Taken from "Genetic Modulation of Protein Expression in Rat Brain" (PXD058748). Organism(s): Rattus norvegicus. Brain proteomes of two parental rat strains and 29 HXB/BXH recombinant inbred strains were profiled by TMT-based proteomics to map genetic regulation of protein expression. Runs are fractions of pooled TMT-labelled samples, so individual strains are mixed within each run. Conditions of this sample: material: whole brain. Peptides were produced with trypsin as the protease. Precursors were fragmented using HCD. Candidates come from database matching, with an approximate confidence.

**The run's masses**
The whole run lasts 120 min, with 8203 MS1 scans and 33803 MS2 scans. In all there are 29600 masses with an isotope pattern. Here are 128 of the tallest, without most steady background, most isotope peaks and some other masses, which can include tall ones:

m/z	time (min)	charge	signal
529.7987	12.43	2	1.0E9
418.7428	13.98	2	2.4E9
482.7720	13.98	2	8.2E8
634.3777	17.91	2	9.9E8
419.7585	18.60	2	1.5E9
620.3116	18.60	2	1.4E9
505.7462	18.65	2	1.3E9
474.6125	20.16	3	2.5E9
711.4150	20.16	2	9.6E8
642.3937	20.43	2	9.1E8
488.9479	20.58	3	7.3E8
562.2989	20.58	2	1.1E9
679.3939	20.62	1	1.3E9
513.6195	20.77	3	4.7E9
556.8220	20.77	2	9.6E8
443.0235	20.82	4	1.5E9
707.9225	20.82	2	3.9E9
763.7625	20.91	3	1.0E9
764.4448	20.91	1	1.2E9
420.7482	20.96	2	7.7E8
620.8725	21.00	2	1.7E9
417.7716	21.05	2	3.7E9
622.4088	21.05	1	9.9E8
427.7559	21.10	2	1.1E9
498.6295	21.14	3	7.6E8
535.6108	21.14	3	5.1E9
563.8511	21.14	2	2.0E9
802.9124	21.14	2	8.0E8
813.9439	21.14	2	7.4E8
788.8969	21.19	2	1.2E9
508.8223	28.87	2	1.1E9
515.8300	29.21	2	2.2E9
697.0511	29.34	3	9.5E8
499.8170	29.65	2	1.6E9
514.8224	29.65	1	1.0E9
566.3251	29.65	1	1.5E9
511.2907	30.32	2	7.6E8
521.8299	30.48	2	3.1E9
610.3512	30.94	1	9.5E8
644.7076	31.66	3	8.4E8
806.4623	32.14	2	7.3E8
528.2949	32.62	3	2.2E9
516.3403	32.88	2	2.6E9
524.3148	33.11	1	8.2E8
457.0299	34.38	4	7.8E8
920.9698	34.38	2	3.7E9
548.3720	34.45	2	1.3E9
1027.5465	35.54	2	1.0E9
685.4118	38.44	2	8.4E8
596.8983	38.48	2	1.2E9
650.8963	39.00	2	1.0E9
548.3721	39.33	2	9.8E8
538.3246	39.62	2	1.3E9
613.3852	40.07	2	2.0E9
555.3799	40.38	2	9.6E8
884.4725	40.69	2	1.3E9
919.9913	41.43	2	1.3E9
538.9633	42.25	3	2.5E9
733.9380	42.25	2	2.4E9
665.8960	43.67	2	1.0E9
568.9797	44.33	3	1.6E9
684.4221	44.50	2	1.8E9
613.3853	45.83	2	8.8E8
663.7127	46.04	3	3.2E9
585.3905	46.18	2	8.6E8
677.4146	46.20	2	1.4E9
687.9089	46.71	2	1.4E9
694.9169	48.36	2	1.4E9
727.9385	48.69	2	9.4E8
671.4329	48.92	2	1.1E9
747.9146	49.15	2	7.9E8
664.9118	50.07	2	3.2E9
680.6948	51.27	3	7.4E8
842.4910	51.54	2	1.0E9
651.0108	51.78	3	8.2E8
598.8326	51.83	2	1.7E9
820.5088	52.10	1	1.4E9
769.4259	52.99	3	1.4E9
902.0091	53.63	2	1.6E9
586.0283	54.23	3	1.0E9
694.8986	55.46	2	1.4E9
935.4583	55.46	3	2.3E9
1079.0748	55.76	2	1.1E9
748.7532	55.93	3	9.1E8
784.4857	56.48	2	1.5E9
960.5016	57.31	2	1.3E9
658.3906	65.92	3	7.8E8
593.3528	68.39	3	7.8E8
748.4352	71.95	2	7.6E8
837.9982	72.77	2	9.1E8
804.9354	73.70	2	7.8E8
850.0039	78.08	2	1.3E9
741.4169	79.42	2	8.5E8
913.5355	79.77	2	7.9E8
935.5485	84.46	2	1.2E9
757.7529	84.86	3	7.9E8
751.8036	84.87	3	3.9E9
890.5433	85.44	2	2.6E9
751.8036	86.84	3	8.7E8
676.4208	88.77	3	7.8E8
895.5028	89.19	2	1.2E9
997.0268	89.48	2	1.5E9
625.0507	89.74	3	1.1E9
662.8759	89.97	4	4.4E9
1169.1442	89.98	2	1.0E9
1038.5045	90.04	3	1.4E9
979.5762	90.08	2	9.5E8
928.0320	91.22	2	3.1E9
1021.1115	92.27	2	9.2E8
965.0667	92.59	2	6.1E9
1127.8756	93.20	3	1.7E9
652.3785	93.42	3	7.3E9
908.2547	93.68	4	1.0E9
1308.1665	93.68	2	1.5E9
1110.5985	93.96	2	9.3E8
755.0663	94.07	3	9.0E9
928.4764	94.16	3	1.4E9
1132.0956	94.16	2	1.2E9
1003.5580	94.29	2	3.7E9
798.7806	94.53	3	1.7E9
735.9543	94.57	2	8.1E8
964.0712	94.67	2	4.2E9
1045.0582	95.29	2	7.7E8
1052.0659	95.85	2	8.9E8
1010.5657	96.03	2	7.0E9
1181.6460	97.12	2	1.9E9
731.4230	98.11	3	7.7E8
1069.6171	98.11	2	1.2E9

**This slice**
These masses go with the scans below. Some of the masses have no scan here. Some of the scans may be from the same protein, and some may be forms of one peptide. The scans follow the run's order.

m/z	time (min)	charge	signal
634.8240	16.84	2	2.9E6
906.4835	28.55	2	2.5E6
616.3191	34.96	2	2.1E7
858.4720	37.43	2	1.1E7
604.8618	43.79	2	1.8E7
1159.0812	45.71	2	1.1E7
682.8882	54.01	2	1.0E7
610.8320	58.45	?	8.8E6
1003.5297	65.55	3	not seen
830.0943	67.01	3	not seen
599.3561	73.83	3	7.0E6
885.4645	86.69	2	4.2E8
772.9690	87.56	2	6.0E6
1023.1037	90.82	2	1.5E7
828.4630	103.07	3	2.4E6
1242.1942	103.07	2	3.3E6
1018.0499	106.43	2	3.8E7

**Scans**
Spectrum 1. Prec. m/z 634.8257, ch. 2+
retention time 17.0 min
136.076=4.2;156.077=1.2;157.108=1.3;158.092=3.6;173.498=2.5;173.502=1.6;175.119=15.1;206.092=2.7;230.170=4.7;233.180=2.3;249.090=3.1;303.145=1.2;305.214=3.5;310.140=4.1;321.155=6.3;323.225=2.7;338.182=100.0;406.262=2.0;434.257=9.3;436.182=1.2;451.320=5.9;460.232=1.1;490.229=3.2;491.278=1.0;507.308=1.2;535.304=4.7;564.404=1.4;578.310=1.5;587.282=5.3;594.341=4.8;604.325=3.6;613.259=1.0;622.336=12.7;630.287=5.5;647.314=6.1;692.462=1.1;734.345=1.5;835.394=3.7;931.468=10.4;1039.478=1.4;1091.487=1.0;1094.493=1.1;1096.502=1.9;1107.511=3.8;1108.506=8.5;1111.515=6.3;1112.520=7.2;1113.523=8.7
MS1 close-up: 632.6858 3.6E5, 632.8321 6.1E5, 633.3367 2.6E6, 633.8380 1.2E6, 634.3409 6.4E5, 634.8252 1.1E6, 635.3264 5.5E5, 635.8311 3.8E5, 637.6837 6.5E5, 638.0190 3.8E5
Assignment: [TMTpro]-ETSPPDYR
Estimated confidence: 0.98
Source protein: TBC1 domain family member 9B (Tbc1d9b, F1LRL4)
Annotated peaks: 136.08 is Imm-Y; 157.11 is y1-H2O; 158.09 is y1-NH3; 175.12 is y1; 305.21 is tag ion; 310.14 is int(PPD); 321.16 is y2-NH3; 338.18 is y2; 406.26 is a1; 434.26 is b1; 436.18 is y3-NH3; 507.31 is a2; 535.30 is b2; 594.34 is a3; 604.33 is b3-H2O; 622.34 is b3; 630.29 is y5-NH3; 647.31 is y5; 734.35 is y6; 835.39 is y7; 931.47 is b6

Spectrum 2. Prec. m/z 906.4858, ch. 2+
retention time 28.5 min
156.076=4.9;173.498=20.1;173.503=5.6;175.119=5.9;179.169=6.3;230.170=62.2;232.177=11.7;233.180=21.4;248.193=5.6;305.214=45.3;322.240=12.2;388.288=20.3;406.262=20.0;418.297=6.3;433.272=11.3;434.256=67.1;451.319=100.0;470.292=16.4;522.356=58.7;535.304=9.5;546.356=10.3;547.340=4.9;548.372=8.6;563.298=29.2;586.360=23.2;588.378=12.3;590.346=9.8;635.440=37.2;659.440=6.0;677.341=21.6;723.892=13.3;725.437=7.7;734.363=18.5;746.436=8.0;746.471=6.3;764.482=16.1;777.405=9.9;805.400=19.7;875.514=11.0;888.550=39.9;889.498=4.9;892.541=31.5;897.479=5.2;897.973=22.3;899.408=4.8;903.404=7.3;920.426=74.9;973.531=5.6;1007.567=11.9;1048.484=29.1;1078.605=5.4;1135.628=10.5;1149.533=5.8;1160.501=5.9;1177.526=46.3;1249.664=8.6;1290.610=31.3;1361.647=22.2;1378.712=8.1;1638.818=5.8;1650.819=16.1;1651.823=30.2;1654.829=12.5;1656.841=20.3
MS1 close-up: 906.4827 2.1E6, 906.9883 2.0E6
Assignment: [TMTpro]-EENGADQELAK[TMTpro]
Estimated confidence: 0.99
Source protein: NFX1-type zinc finger-containing protein 1 (Znfx1, Q7TP99)
Annotated peaks: 305.21 is tag ion; 406.26 is a1; 434.26 is b1; 451.32 is y1; 522.36 is y2; 535.30 is a2; 563.30 is b2; 635.44 is y3; 677.34 is b3; 734.36 is b4; 746.47 is y4-H2O; 764.48 is y4; 777.41 is a5; 805.40 is b5; 875.51 is y5-NH3; 892.54 is y5; 897.48 is prec-H2O++; 897.97 is prec-NH3++; 903.40 is b6-NH3; 920.43 is b6; 1007.57 is y6; 1048.48 is b7; 1078.61 is y7; 1135.63 is y8; 1149.53 is a8; 1160.50 is b8-NH3; 1177.53 is b8; 1249.66 is y9; 1290.61 is b9; 1361.65 is b10; 1378.71 is y10

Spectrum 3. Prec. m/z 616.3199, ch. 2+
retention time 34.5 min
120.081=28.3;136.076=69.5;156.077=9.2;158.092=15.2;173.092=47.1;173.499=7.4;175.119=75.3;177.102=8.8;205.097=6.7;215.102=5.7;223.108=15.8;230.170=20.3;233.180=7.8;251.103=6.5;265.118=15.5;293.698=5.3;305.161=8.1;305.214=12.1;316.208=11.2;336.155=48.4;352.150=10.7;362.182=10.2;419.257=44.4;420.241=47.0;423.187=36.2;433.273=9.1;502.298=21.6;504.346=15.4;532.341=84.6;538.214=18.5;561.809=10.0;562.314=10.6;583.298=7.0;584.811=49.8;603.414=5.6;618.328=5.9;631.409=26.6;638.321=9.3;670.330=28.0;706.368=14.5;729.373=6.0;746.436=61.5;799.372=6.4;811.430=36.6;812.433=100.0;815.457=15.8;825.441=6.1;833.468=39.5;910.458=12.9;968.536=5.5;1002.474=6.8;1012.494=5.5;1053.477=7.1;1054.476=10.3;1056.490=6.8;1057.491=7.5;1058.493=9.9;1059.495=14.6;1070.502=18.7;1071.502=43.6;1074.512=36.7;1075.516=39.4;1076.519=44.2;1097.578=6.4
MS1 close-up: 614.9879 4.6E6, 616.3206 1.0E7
Assignment: [TMTpro]-QESGFGFR
Estimated confidence: 0.99
Source protein: Membrane-associated guanylate kinase, WW and PDZ domain-containing protein 3 (Magi3, Q9JK71)
Annotated peaks: 120.08 is Imm-F; 158.09 is y1-NH3; 175.12 is y1; 305.16 is y2-NH3; 305.21 is tag ion; 362.18 is y3-NH3; 433.27 is b1; 562.31 is b2; 583.30 is y5; 670.33 is y6; 706.37 is b4; 799.37 is y7; 910.46 is b6

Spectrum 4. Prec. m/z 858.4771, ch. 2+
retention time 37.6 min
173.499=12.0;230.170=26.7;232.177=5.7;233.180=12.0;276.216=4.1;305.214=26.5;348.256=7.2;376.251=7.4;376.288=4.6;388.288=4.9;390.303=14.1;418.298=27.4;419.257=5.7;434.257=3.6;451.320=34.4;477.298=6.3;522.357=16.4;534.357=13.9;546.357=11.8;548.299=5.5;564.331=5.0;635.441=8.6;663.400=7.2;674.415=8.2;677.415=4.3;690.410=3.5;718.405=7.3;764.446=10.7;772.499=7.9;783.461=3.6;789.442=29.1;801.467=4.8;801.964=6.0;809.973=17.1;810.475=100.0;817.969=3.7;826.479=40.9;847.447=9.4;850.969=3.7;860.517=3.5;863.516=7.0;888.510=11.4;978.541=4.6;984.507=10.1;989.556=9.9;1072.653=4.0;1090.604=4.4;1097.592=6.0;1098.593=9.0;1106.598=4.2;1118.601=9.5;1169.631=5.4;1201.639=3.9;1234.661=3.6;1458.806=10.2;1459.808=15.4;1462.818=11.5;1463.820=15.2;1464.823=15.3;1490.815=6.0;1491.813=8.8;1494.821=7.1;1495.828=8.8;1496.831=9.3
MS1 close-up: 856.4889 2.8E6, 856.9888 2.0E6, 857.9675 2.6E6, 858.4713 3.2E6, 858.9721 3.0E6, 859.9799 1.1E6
Assignment: [TMTpro]-LQQDVTEM[Oxidation]K[TMTpro]
Estimated confidence: 0.99
Source protein: Kinesin-like protein KIF21A (Kif21a, D3ZCG2)
Annotated peaks: 305.21 is tag ion; 390.30 is a1; 418.30 is b1; 451.32 is y1; 534.36 is y2-CH4SO; 546.36 is b2; 663.40 is y3-CH4SO; 674.42 is b3; 764.45 is y4-CH4SO; 789.44 is b4; 826.48 is prec-CH4SO++; 860.52 is a5; 863.52 is y5-CH4SO; 888.51 is b5; 978.54 is y6-CH4SO; 989.56 is b6; 1090.60 is a7; 1106.60 is y7-CH4SO; 1118.60 is b7; 1201.64 is b8-CH4SO; 1234.66 is y8-CH4SO

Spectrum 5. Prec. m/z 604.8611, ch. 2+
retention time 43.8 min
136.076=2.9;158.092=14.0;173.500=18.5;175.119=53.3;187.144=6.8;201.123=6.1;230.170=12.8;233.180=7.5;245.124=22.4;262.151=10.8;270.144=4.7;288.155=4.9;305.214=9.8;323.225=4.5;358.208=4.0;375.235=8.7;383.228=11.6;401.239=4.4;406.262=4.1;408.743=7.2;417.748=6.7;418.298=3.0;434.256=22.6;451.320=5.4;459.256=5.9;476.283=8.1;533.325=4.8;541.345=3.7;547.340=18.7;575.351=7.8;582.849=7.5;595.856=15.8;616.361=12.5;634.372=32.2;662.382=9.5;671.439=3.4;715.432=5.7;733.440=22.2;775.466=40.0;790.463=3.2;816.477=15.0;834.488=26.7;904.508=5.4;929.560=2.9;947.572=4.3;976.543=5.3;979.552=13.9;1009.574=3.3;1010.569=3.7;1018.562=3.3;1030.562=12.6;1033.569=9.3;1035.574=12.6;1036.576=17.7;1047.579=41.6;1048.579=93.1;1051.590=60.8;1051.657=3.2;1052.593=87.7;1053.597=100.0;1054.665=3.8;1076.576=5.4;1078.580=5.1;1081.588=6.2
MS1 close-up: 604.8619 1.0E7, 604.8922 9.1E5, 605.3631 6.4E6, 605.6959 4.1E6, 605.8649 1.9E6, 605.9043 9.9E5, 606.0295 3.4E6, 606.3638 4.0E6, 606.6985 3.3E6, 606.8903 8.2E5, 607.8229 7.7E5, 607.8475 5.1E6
Assignment: [TMTpro]-ELSVTISR
Estimated confidence: 0.99
Source protein: Sperm antigen with calponin homology and coiled-coil domains 1 (Specc1, A0A0G2K5D7)
Annotated peaks: 158.09 is y1-NH3; 175.12 is y1; 245.12 is y2-NH3; 262.15 is y2; 270.14 is int(SVT-H2O); 288.16 is int(SVT); 305.21 is tag ion; 358.21 is y3-NH3; 375.24 is y3; 401.24 is int(LSVT); 406.26 is a1; 434.26 is b1; 459.26 is y4-NH3; 476.28 is y4; 547.34 is b2; 575.35 is y5; 595.86 is prec-H2O++; 616.36 is b3-H2O; 634.37 is b3; 662.38 is y6; 715.43 is b4-H2O; 733.44 is b4; 775.47 is y7; 816.48 is b5-H2O; 834.49 is b5; 929.56 is b6-H2O; 947.57 is b6

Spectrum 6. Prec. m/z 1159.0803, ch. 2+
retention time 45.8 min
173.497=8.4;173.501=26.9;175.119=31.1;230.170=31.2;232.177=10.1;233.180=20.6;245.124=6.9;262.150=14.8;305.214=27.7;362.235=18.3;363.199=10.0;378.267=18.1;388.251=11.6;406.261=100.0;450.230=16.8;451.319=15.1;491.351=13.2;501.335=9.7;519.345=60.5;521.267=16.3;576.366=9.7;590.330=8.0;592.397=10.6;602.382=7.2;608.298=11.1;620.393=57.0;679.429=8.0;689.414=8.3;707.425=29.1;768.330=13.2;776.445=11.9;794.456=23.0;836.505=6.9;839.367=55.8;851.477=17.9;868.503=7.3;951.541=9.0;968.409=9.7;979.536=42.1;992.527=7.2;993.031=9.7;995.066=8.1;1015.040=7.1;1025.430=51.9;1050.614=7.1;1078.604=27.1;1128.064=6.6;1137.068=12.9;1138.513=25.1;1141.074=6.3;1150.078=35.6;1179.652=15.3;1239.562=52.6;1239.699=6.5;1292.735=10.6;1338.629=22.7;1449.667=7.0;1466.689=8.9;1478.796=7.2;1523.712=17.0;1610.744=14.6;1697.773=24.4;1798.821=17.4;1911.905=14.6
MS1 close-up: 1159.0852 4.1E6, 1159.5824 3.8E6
Assignment: [TMTpro]-TLTSSGQVTLGEAC[Carbamidomethyl]SASTSR
Estimated confidence: 0.99
Source protein: Kinesin-like protein KIF21A (Kif21a, D3ZCG2)
Annotated peaks: 175.12 is y1; 245.12 is y2-NH3; 262.15 is y2; 305.21 is tag ion; 363.20 is y3; 378.27 is a1; 406.26 is b1; 450.23 is y4; 491.35 is a2; 501.34 is b2-H2O; 519.35 is b2; 521.27 is y5; 592.40 is a3; 602.38 is b3-H2O; 608.30 is y6; 620.39 is b3; 679.43 is a4; 689.41 is b4-H2O; 707.43 is b4; 768.33 is y7; 776.45 is b5-H2O; 794.46 is b5; 839.37 is y8; 851.48 is b6; 951.54 is a7; 968.41 is y9; 979.54 is b7; 1025.43 is y10; 1050.61 is a8; 1078.60 is b8; 1138.51 is y11; 1150.08 is prec-H2O++; 1179.65 is b9; 1239.56 is y12; 1292.74 is b10; 1338.63 is y13; 1449.67 is y14-NH3; 1466.69 is y14; 1478.80 is b12; 1523.71 is y15; 1610.74 is y16; 1697.77 is y17; 1798.82 is y18; 1911.91 is y19

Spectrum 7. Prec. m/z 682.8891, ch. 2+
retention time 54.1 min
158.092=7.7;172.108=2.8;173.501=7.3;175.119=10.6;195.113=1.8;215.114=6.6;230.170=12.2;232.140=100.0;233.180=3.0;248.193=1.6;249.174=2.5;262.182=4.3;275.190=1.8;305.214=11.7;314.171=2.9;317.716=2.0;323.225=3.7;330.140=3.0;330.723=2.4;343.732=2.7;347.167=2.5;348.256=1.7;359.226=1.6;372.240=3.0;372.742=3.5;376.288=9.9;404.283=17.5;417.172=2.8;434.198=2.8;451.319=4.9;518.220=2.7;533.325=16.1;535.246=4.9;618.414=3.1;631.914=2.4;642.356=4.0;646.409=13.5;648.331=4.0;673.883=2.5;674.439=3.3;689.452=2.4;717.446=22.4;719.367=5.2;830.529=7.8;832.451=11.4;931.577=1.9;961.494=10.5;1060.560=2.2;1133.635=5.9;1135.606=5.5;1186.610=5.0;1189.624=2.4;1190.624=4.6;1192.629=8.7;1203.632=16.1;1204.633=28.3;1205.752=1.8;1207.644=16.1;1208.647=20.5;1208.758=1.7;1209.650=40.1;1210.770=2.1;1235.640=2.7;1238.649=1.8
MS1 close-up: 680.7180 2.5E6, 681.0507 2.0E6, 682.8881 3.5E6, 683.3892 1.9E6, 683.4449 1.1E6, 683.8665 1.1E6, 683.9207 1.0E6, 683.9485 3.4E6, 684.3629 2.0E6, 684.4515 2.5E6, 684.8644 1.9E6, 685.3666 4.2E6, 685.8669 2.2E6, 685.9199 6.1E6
Assignment: [TMTpro]-VELALTSDGR
Estimated confidence: 0.99
Source protein: Large ribosomal subunit protein mL42 (Mrpl42, P0C2B9)
Annotated peaks: 158.09 is y1-NH3; 175.12 is y1; 215.11 is y2-NH3; 232.14 is y2; 305.21 is tag ion; 314.17 is int(ELA); 330.14 is y3-NH3; 347.17 is y3; 376.29 is a1; 404.28 is b1; 417.17 is y4-NH3; 434.20 is y4; 518.22 is y5-NH3; 533.33 is b2; 535.25 is y5; 618.41 is a3; 646.41 is b3; 648.33 is y6; 673.88 is prec-H2O++; 689.45 is a4; 717.45 is b4; 719.37 is y7; 830.53 is b5; 832.45 is y8; 931.58 is b6; 961.49 is y9; 1133.64 is b8

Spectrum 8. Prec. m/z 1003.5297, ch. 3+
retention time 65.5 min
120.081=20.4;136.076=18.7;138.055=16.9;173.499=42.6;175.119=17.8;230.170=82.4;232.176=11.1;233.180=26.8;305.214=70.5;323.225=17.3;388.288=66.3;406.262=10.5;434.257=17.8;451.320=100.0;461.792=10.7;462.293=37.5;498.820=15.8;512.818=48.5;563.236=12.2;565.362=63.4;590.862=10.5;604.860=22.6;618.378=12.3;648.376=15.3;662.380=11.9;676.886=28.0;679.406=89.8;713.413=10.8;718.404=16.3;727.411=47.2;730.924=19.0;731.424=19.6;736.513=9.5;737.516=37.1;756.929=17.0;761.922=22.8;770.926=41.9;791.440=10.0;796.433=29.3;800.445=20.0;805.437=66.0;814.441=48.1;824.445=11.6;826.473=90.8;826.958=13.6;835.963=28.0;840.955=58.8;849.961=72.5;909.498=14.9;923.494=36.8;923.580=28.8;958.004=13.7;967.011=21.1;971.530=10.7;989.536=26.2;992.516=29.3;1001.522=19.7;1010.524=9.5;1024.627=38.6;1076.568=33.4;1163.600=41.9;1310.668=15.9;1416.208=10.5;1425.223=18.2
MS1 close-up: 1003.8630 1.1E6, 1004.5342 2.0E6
Assignment: [TMTpro]-K[TMTpro]GETPSSGTSSAFSSYFNNK[TMTpro]
Estimated confidence: 0.99
Source protein: Disabled homolog 2 (Dab2, O88797)
Annotated peaks: 120.08 is Imm-F; 136.08 is Imm-Y; 305.21 is tag ion; 451.32 is y1; 462.29 is b3++; 512.82 is b4++; 565.36 is y2; 604.86 is b6++; 648.38 is b7++; 662.38 is y3-NH3; 676.89 is b8++; 679.41 is y3; 718.40 is b9-H2O++; 727.41 is b9++; 737.52 is b1; 761.92 is b10-H2O++; 770.93 is b10++; 805.44 is b11-H2O++; 814.44 is b11++; 826.47 is y4; 840.96 is b12-H2O++; 849.96 is b12++; 923.49 is b13++; 923.58 is b3; 958.00 is b14-H2O++; 967.01 is b14++; 989.54 is y5; 1001.52 is b15-H2O++; 1010.52 is b15++; 1024.63 is b4; 1076.57 is y6; 1163.60 is y7; 1310.67 is y8

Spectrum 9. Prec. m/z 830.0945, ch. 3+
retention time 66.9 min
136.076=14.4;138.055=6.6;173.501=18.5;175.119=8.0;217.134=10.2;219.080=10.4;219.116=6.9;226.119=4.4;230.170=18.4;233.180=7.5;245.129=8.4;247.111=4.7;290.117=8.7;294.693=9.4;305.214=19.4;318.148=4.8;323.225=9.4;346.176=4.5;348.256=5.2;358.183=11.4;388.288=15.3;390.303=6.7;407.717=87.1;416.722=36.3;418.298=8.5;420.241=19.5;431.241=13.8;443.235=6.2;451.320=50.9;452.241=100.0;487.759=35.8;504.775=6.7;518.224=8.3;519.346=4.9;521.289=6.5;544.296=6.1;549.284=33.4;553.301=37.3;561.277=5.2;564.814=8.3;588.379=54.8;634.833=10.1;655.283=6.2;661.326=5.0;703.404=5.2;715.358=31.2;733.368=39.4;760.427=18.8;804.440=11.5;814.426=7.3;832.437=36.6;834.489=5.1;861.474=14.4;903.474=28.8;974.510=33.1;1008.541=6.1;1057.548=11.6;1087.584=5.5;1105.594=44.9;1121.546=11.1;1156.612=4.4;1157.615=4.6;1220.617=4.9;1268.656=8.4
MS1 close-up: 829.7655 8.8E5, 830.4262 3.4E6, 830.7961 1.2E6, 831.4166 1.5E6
Assignment: [TMTpro]-DEPSVAAM[Oxidation]VYPFTGDHK[TMTpro]
Estimated confidence: 0.99
Source protein: ATP-citrate synthase (Acly, P16638)
Annotated peaks: 136.08 is Imm-Y; 217.13 is int(PF-CO); 219.08 is int(AM[Oxidation]); 219.12 is int(M[Oxidation]V-CO); 245.13 is int(PF); 247.11 is int(M[Oxidation]V); 290.12 is int(AAM[Oxidation]); 294.69 is y2++; 305.21 is tag ion; 318.15 is int(AM[Oxidation]V); 346.18 is int(PFT); 420.24 is b1; 431.24 is y5++; 451.32 is y1; 504.78 is y6++; 518.22 is int(PFTGD); 521.29 is a2; 544.30 is y7-H2O++; 549.28 is b2; 553.30 is y7++; 588.38 is y2; 634.83 is y8++; 655.28 is int(PFTGDH); 703.40 is y3; 715.36 is b4-H2O; 733.37 is b4; 760.43 is y4; 804.44 is a5; 814.43 is b5-H2O; 832.44 is b5; 861.47 is y5; 903.47 is b6; 974.51 is b7; 1008.54 is y6; 1057.55 is b8-CH4SO; 1087.58 is y7-H2O; 1105.59 is y7; 1121.55 is b8; 1156.61 is b9-CH4SO; 1157.62 is b9-CH4SO iso1; 1220.62 is b9; 1268.66 is y8

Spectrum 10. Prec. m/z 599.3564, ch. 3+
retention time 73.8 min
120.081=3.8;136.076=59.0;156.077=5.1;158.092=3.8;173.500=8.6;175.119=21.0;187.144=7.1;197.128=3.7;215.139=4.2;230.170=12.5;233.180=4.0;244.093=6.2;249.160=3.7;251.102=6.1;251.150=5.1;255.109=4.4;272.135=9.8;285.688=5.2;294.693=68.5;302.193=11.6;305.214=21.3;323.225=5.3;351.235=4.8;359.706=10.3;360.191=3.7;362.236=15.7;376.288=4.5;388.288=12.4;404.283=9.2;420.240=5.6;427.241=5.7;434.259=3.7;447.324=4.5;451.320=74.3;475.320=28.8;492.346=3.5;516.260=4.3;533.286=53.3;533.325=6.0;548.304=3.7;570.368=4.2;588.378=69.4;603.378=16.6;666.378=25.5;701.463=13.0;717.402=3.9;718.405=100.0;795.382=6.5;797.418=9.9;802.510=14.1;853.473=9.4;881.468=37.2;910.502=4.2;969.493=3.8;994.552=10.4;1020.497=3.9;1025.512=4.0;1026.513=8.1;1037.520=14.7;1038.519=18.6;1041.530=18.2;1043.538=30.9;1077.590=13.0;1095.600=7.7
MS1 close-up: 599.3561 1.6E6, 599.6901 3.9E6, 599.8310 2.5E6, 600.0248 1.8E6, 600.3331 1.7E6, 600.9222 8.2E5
Assignment: [TMTpro]-GLQDYLTIHK[TMTpro]
Estimated confidence: 0.99
Source protein: Thyrotropin-releasing hormone-degrading ectoenzyme (Trhde, Q10836)
Annotated peaks: 136.08 is Imm-Y; 187.14 is int(LT-CO); 197.13 is int(LT-H2O); 215.14 is int(LT); 244.09 is int(QD); 251.15 is int(IH); 294.69 is y2++; 305.21 is tag ion; 351.24 is y3++; 362.24 is b1; 447.32 is a2; 451.32 is y1; 475.32 is b2; 570.37 is y2-H2O; 588.38 is y2; 603.38 is b3; 701.46 is y3; 718.41 is b4; 802.51 is y4; 853.47 is a5; 881.47 is b5; 994.55 is b6; 1077.59 is b7-H2O; 1095.60 is b7
Apparently also in the isolation window: [TMTpro]-VFDMLNR/2 at m/z 599.83, with 175.12 is y1; 533.29 is y4; 666.38 is b3; 795.38 is y6; 797.42 is b4; 910.50 is b5

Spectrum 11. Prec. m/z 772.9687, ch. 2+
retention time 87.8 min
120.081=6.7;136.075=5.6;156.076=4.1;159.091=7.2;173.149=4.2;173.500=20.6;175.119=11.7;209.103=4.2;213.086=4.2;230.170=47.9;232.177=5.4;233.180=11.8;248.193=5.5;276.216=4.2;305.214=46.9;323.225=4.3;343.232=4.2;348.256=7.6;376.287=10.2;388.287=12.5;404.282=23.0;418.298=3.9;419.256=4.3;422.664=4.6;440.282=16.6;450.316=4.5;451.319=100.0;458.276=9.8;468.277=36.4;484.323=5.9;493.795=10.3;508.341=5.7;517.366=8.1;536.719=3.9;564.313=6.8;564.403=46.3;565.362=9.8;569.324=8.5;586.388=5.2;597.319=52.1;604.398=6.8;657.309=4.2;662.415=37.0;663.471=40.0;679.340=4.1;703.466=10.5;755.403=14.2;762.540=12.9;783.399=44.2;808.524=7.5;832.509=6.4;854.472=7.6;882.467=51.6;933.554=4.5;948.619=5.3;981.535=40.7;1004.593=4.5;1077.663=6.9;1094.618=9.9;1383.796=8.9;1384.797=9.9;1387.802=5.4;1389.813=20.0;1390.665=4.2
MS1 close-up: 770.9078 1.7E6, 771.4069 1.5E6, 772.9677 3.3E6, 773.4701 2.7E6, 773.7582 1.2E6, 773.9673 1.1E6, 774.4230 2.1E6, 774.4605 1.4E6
Assignment: [TMTpro]-YEWVVIK[TMTpro]
Estimated confidence: 0.99
Source protein: TBC1 domain family member 24 (Tbc1d24, A0A0G2K5B0)
Annotated peaks: 136.08 is Imm-Y; 159.09 is Imm-W; 305.21 is tag ion; 440.28 is a1; 451.32 is y1; 468.28 is b1; 564.40 is y2; 569.32 is a2; 597.32 is b2; 663.47 is y3; 755.40 is a3; 762.54 is y4; 783.40 is b3; 854.47 is a4; 882.47 is b4; 948.62 is y5; 981.54 is b5; 1077.66 is y6; 1094.62 is b6
Apparently also in the isolation window: [TMTpro]-VLSVETALSIQAHPNK[TMTpro]/3 at m/z 772.46, with 517.37 is b2; 565.36 is y2; 604.40 is b3; 662.42 is y3; 703.47 is b4; 832.51 is b5; 933.55 is b6; 1004.59 is b7

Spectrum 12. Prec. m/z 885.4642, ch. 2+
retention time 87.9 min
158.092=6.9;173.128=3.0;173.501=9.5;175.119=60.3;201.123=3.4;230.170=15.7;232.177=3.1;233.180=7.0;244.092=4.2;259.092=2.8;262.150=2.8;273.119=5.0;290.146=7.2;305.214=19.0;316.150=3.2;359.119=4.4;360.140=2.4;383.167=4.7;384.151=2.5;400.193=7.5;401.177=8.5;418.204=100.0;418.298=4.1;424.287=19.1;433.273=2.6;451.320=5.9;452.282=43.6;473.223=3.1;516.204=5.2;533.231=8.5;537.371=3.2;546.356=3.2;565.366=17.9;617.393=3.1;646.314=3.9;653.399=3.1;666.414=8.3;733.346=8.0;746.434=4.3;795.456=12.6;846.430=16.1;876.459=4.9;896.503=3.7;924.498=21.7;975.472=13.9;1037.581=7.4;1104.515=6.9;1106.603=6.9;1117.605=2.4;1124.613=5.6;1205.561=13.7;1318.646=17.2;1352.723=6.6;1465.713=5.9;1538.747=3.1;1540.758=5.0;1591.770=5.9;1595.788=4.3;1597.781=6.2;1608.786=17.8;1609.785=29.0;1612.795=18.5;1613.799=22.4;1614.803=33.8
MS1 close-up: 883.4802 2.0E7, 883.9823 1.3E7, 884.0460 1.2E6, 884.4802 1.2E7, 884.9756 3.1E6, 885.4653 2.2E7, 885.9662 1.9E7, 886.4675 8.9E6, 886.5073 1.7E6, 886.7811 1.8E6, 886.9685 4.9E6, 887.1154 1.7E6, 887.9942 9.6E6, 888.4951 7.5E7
Assignment: [TMTpro]-FLTEELSLDQDR
Estimated confidence: 0.99
Source protein: D-dopachrome decarboxylase (Ddt, P80254)
Annotated peaks: 158.09 is y1-NH3; 173.13 is int(LS-CO); 175.12 is y1; 201.12 is int(LS); 244.09 is int(DQ); 259.09 is int(EE); 273.12 is y2-NH3; 290.15 is y2; 305.21 is tag ion; 316.15 is int(SLD); 359.12 is int(DQD); 360.14 is int(TEE); 400.19 is y3-H2O; 401.18 is y3-NH3; 418.20 is y3; 424.29 is a1; 452.28 is b1; 473.22 is int(LTEE); 516.20 is y4-NH3; 533.23 is y4; 537.37 is a2; 565.37 is b2; 646.31 is y5; 666.41 is b3; 733.35 is y6; 795.46 is b4; 846.43 is y7; 876.46 is prec-H2O++; 896.50 is a5; 924.50 is b5; 975.47 is y8; 1037.58 is b6; 1104.52 is y9; 1106.60 is b7-H2O; 1124.61 is b7; 1205.56 is y10; 1318.65 is y11; 1352.72 is b9

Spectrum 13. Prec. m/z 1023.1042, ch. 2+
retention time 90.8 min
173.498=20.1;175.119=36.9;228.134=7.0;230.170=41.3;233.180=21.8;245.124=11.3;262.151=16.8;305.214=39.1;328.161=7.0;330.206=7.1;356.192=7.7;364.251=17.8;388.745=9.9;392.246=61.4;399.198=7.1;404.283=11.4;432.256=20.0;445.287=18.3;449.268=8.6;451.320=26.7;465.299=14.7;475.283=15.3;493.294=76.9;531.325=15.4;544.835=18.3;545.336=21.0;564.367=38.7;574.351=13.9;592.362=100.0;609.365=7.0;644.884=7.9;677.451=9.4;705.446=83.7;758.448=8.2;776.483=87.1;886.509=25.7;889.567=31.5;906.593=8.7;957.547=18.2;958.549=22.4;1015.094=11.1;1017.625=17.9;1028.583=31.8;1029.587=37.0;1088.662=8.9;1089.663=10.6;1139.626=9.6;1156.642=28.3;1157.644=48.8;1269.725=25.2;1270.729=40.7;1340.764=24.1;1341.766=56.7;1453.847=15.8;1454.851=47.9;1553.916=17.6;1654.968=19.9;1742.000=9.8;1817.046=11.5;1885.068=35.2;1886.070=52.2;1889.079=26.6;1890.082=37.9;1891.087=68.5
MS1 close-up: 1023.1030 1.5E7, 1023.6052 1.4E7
Assignment: [TMTpro]-STVLALQAAGAQVVAVSR
Estimated confidence: 0.99
Source protein: L-xylulose reductase (Dcxr, Q920P0)
Annotated peaks: 175.12 is y1; 228.13 is int(QV); 245.12 is y2-NH3; 262.15 is y2; 305.21 is tag ion; 328.16 is int(QAAG); 356.19 is int(GAQV); 364.25 is a1; 392.25 is b1; 432.26 is y4; 465.30 is a2; 475.28 is b2-H2O; 493.29 is b2; 531.33 is y5; 564.37 is a3; 574.35 is b3-H2O; 592.36 is b3; 677.45 is a4; 705.45 is b4; 758.45 is y7; 776.48 is b5; 886.51 is y9; 889.57 is b6; 957.55 is y10; 1017.63 is b7; 1028.58 is y11; 1029.59 is y11 iso1; 1088.66 is b8; 1089.66 is b8 iso1; 1139.63 is y12-NH3; 1156.64 is y12; 1269.73 is y13; 1270.73 is b11-NH3; 1340.76 is y14; 1453.85 is y15

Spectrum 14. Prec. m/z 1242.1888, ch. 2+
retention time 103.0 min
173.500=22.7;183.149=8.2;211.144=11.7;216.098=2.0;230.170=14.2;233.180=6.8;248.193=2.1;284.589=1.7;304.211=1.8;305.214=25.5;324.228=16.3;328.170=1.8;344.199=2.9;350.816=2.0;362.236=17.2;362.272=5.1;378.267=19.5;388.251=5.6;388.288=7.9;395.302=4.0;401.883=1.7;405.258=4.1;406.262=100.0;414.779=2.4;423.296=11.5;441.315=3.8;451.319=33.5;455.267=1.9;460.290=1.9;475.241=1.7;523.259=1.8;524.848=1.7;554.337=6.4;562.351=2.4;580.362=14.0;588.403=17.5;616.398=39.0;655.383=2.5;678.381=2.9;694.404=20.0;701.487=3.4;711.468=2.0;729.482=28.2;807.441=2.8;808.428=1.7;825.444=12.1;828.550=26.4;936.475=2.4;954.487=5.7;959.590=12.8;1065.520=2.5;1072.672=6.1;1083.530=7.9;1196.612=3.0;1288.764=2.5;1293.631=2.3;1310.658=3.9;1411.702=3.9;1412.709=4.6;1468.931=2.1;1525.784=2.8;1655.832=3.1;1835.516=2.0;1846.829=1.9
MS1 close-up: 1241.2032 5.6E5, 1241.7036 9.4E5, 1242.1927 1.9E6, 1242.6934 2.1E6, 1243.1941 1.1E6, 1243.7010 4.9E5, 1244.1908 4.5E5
Assignment: [TMTpro]-TPIIVMITNIEEMNEK[TMTpro]
Estimated confidence: 0.99
Source protein: Tyrosine-protein phosphatase non-receptor type 5 (Ptpn5, P35234)
Annotated peaks: 183.15 is int(PI-CO); 211.14 is int(PI); 216.10 is int(TN); 305.21 is tag ion; 324.23 is int(PII); 344.20 is int(IVM); 378.27 is a1; 406.26 is b1; 423.30 is int(PIIV); 451.32 is y1; 554.34 is int(PIIVM); 562.35 is y2-H2O; 580.36 is y2; 588.40 is a3; 616.40 is b3; 694.40 is y3; 701.49 is a4; 711.47 is b4-H2O; 729.48 is b4; 807.44 is y4-H2O; 825.44 is y4; 828.55 is b5; 936.48 is y5-H2O; 954.49 is y5; 959.59 is b6; 1065.52 is y6-H2O; 1072.67 is b7; 1083.53 is y6; 1196.61 is y7; 1293.63 is y8-NH3; 1310.66 is y8; 1411.70 is y9; 1412.71 is y9 iso1; 1655.83 is y11

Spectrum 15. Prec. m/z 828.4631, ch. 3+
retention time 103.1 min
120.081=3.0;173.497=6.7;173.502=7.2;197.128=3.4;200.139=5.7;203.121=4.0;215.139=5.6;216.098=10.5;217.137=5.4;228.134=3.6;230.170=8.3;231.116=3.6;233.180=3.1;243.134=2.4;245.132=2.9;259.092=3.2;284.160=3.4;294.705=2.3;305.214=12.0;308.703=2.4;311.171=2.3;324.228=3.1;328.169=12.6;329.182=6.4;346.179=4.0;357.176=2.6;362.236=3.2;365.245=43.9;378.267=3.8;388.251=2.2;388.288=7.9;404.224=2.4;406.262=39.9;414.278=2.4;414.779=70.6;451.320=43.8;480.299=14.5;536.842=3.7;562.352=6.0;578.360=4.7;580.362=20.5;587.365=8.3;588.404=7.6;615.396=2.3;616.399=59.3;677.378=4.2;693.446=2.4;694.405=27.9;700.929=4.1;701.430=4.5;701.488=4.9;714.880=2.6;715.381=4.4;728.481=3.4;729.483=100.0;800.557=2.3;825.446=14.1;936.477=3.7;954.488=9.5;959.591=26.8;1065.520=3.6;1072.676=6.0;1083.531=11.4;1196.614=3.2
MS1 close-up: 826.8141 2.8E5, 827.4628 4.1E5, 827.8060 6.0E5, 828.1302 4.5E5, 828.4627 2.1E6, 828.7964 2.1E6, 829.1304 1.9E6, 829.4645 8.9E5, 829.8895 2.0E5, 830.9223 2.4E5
The same neutral mass as scan 14, at another charge and at about the same time. Recurring here: scan 14's b7, y1, y2, y3, y4, y5, y6 and y7.
Assignment: [TMTpro]-TPIIVMITNIEEMNEK[TMTpro]
Estimated confidence: 0.99
Source protein: Tyrosine-protein phosphatase non-receptor type 5 (Ptpn5, P35234)
Annotated peaks: 197.13 is int(IT-H2O); 200.14 is int(NI-CO); 203.12 is int(VM-CO); 215.14 is int(IT); 216.10 is int(TN); 217.14 is int(MI-CO); 228.13 is int(NI); 231.12 is int(VM); 243.13 is int(IE); 245.13 is int(MI); 259.09 is int(EE); 305.21 is tag ion; 311.17 is int(ITN-H2O); 324.23 is int(PII); 328.17 is int(MIT-H2O); 329.18 is int(ITN); 346.18 is int(MIT); 357.18 is int(NIE); 378.27 is a1; 404.22 is y4-H2O++; 406.26 is b1; 451.32 is y1; 562.35 is y2-H2O; 580.36 is y2; 588.40 is a3; 616.40 is b3; 677.38 is y3-NH3; 694.41 is y3; 701.49 is a4; 729.48 is b4; 825.45 is y4; 936.48 is y5-H2O; 954.49 is y5; 959.59 is b6; 1065.52 is y6-H2O; 1072.68 is b7; 1083.53 is y6; 1196.61 is y7

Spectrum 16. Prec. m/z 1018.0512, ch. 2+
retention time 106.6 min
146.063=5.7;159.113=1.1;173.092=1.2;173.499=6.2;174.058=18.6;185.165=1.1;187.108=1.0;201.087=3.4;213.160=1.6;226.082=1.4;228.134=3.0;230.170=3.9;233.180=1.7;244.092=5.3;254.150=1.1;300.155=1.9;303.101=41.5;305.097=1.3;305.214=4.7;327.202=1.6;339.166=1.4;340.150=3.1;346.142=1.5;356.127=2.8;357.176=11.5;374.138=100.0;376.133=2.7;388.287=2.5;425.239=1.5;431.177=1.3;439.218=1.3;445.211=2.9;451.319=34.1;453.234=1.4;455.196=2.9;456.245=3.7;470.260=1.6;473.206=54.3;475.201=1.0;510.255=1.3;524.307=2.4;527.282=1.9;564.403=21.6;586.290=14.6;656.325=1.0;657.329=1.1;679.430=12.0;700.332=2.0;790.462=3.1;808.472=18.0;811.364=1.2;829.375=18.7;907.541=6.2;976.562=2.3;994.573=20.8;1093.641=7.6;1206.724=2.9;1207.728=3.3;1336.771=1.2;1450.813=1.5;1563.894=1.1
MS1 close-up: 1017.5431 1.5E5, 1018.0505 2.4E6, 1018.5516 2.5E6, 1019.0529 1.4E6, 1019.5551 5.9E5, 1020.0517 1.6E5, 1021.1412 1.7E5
Assignment: [Acetyl]-MEAVLNELVSVEDLK[TMTpro]
Estimated confidence: 0.99
Source protein: Mitochondrial fission 1 protein (Fis1, P84817)
Annotated peaks: 146.06 is a1; 159.11 is int(VS-CO); 173.09 is int(EA-CO); 174.06 is b1; 185.17 is int(VL-CO); 187.11 is int(VS); 201.09 is int(EA); 213.16 is int(VL); 226.08 is int(NE-H2O); 228.13 is int(LN); 244.09 is int(NE); 300.16 is int(EAV); 303.10 is b2; 305.21 is tag ion; 327.20 is int(VLN); 339.17 is int(LNE-H2O); 346.14 is a3; 356.13 is b3-H2O; 357.18 is int(LNE); 374.14 is b3; 431.18 is int(SVED); 445.21 is a4; 451.32 is y1; 455.20 is b4-H2O; 456.25 is int(VLNE); 470.26 is int(LNEL); 473.21 is b4; 564.40 is y2; 586.29 is b5; 679.43 is y3; 700.33 is b6; 790.46 is y4-H2O; 808.47 is y4; 811.36 is b7-H2O; 829.38 is b7; 907.54 is y5; 976.56 is y6-H2O; 994.57 is y6; 1093.64 is y7; 1206.72 is y8; 1207.73 is y8 iso1

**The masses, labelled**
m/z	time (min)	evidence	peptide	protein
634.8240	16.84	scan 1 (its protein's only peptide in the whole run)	[TMTpro]-ETSPPDYR	Tbc1d9b (rests on one peptide)
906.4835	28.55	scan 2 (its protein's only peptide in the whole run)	[TMTpro]-EENGADQELAK[TMTpro]	Znfx1 (rests on one peptide)
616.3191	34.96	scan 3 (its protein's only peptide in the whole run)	[TMTpro]-QESGFGFR	Magi3 (rests on one peptide)
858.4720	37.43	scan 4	[TMTpro]-LQQDVTEM[Oxidation]K[TMTpro]	Kif21a
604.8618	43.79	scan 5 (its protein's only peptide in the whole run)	[TMTpro]-ELSVTISR	Specc1 (rests on one peptide)
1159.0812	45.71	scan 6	[TMTpro]-TLTSSGQVTLGEAC[Carbamidomethyl]SASTSR	Kif21a
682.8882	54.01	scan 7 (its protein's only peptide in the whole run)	[TMTpro]-VELALTSDGR	Mrpl42 (rests on one peptide)
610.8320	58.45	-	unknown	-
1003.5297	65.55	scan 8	[TMTpro]-K[TMTpro]GETPSSGTSSAFSSYFNNK[TMTpro]	Dab2
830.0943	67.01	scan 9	[TMTpro]-DEPSVAAM[Oxidation]VYPFTGDHK[TMTpro]	Acly
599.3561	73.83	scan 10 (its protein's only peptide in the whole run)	[TMTpro]-GLQDYLTIHK[TMTpro]	Trhde (rests on one peptide)
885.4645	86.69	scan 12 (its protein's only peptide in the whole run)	[TMTpro]-FLTEELSLDQDR	Ddt (rests on one peptide)
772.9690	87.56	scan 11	[TMTpro]-YEWVVIK[TMTpro]	Tbc1d24
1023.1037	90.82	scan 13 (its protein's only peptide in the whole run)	[TMTpro]-STVLALQAAGAQVVAVSR	Dcxr (rests on one peptide)
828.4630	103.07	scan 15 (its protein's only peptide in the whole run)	[TMTpro]-TPIIVMITNIEEMNEK[TMTpro]	Ptpn5 (rests on one peptide)
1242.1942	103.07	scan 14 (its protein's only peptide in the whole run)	[TMTpro]-TPIIVMITNIEEMNEK[TMTpro]	Ptpn5 (rests on one peptide)
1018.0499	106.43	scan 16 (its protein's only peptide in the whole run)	[Acetyl]-MEAVLNELVSVEDLK[TMTpro]	Fis1 (rests on one peptide)

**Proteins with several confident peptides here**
- Scans 4 and 6: 2 peptides of Kinesin-like protein KIF21A (Kif21a, D3ZCG2). These scans cover residues 761-769 and 1422-1441 of its 1672 residues.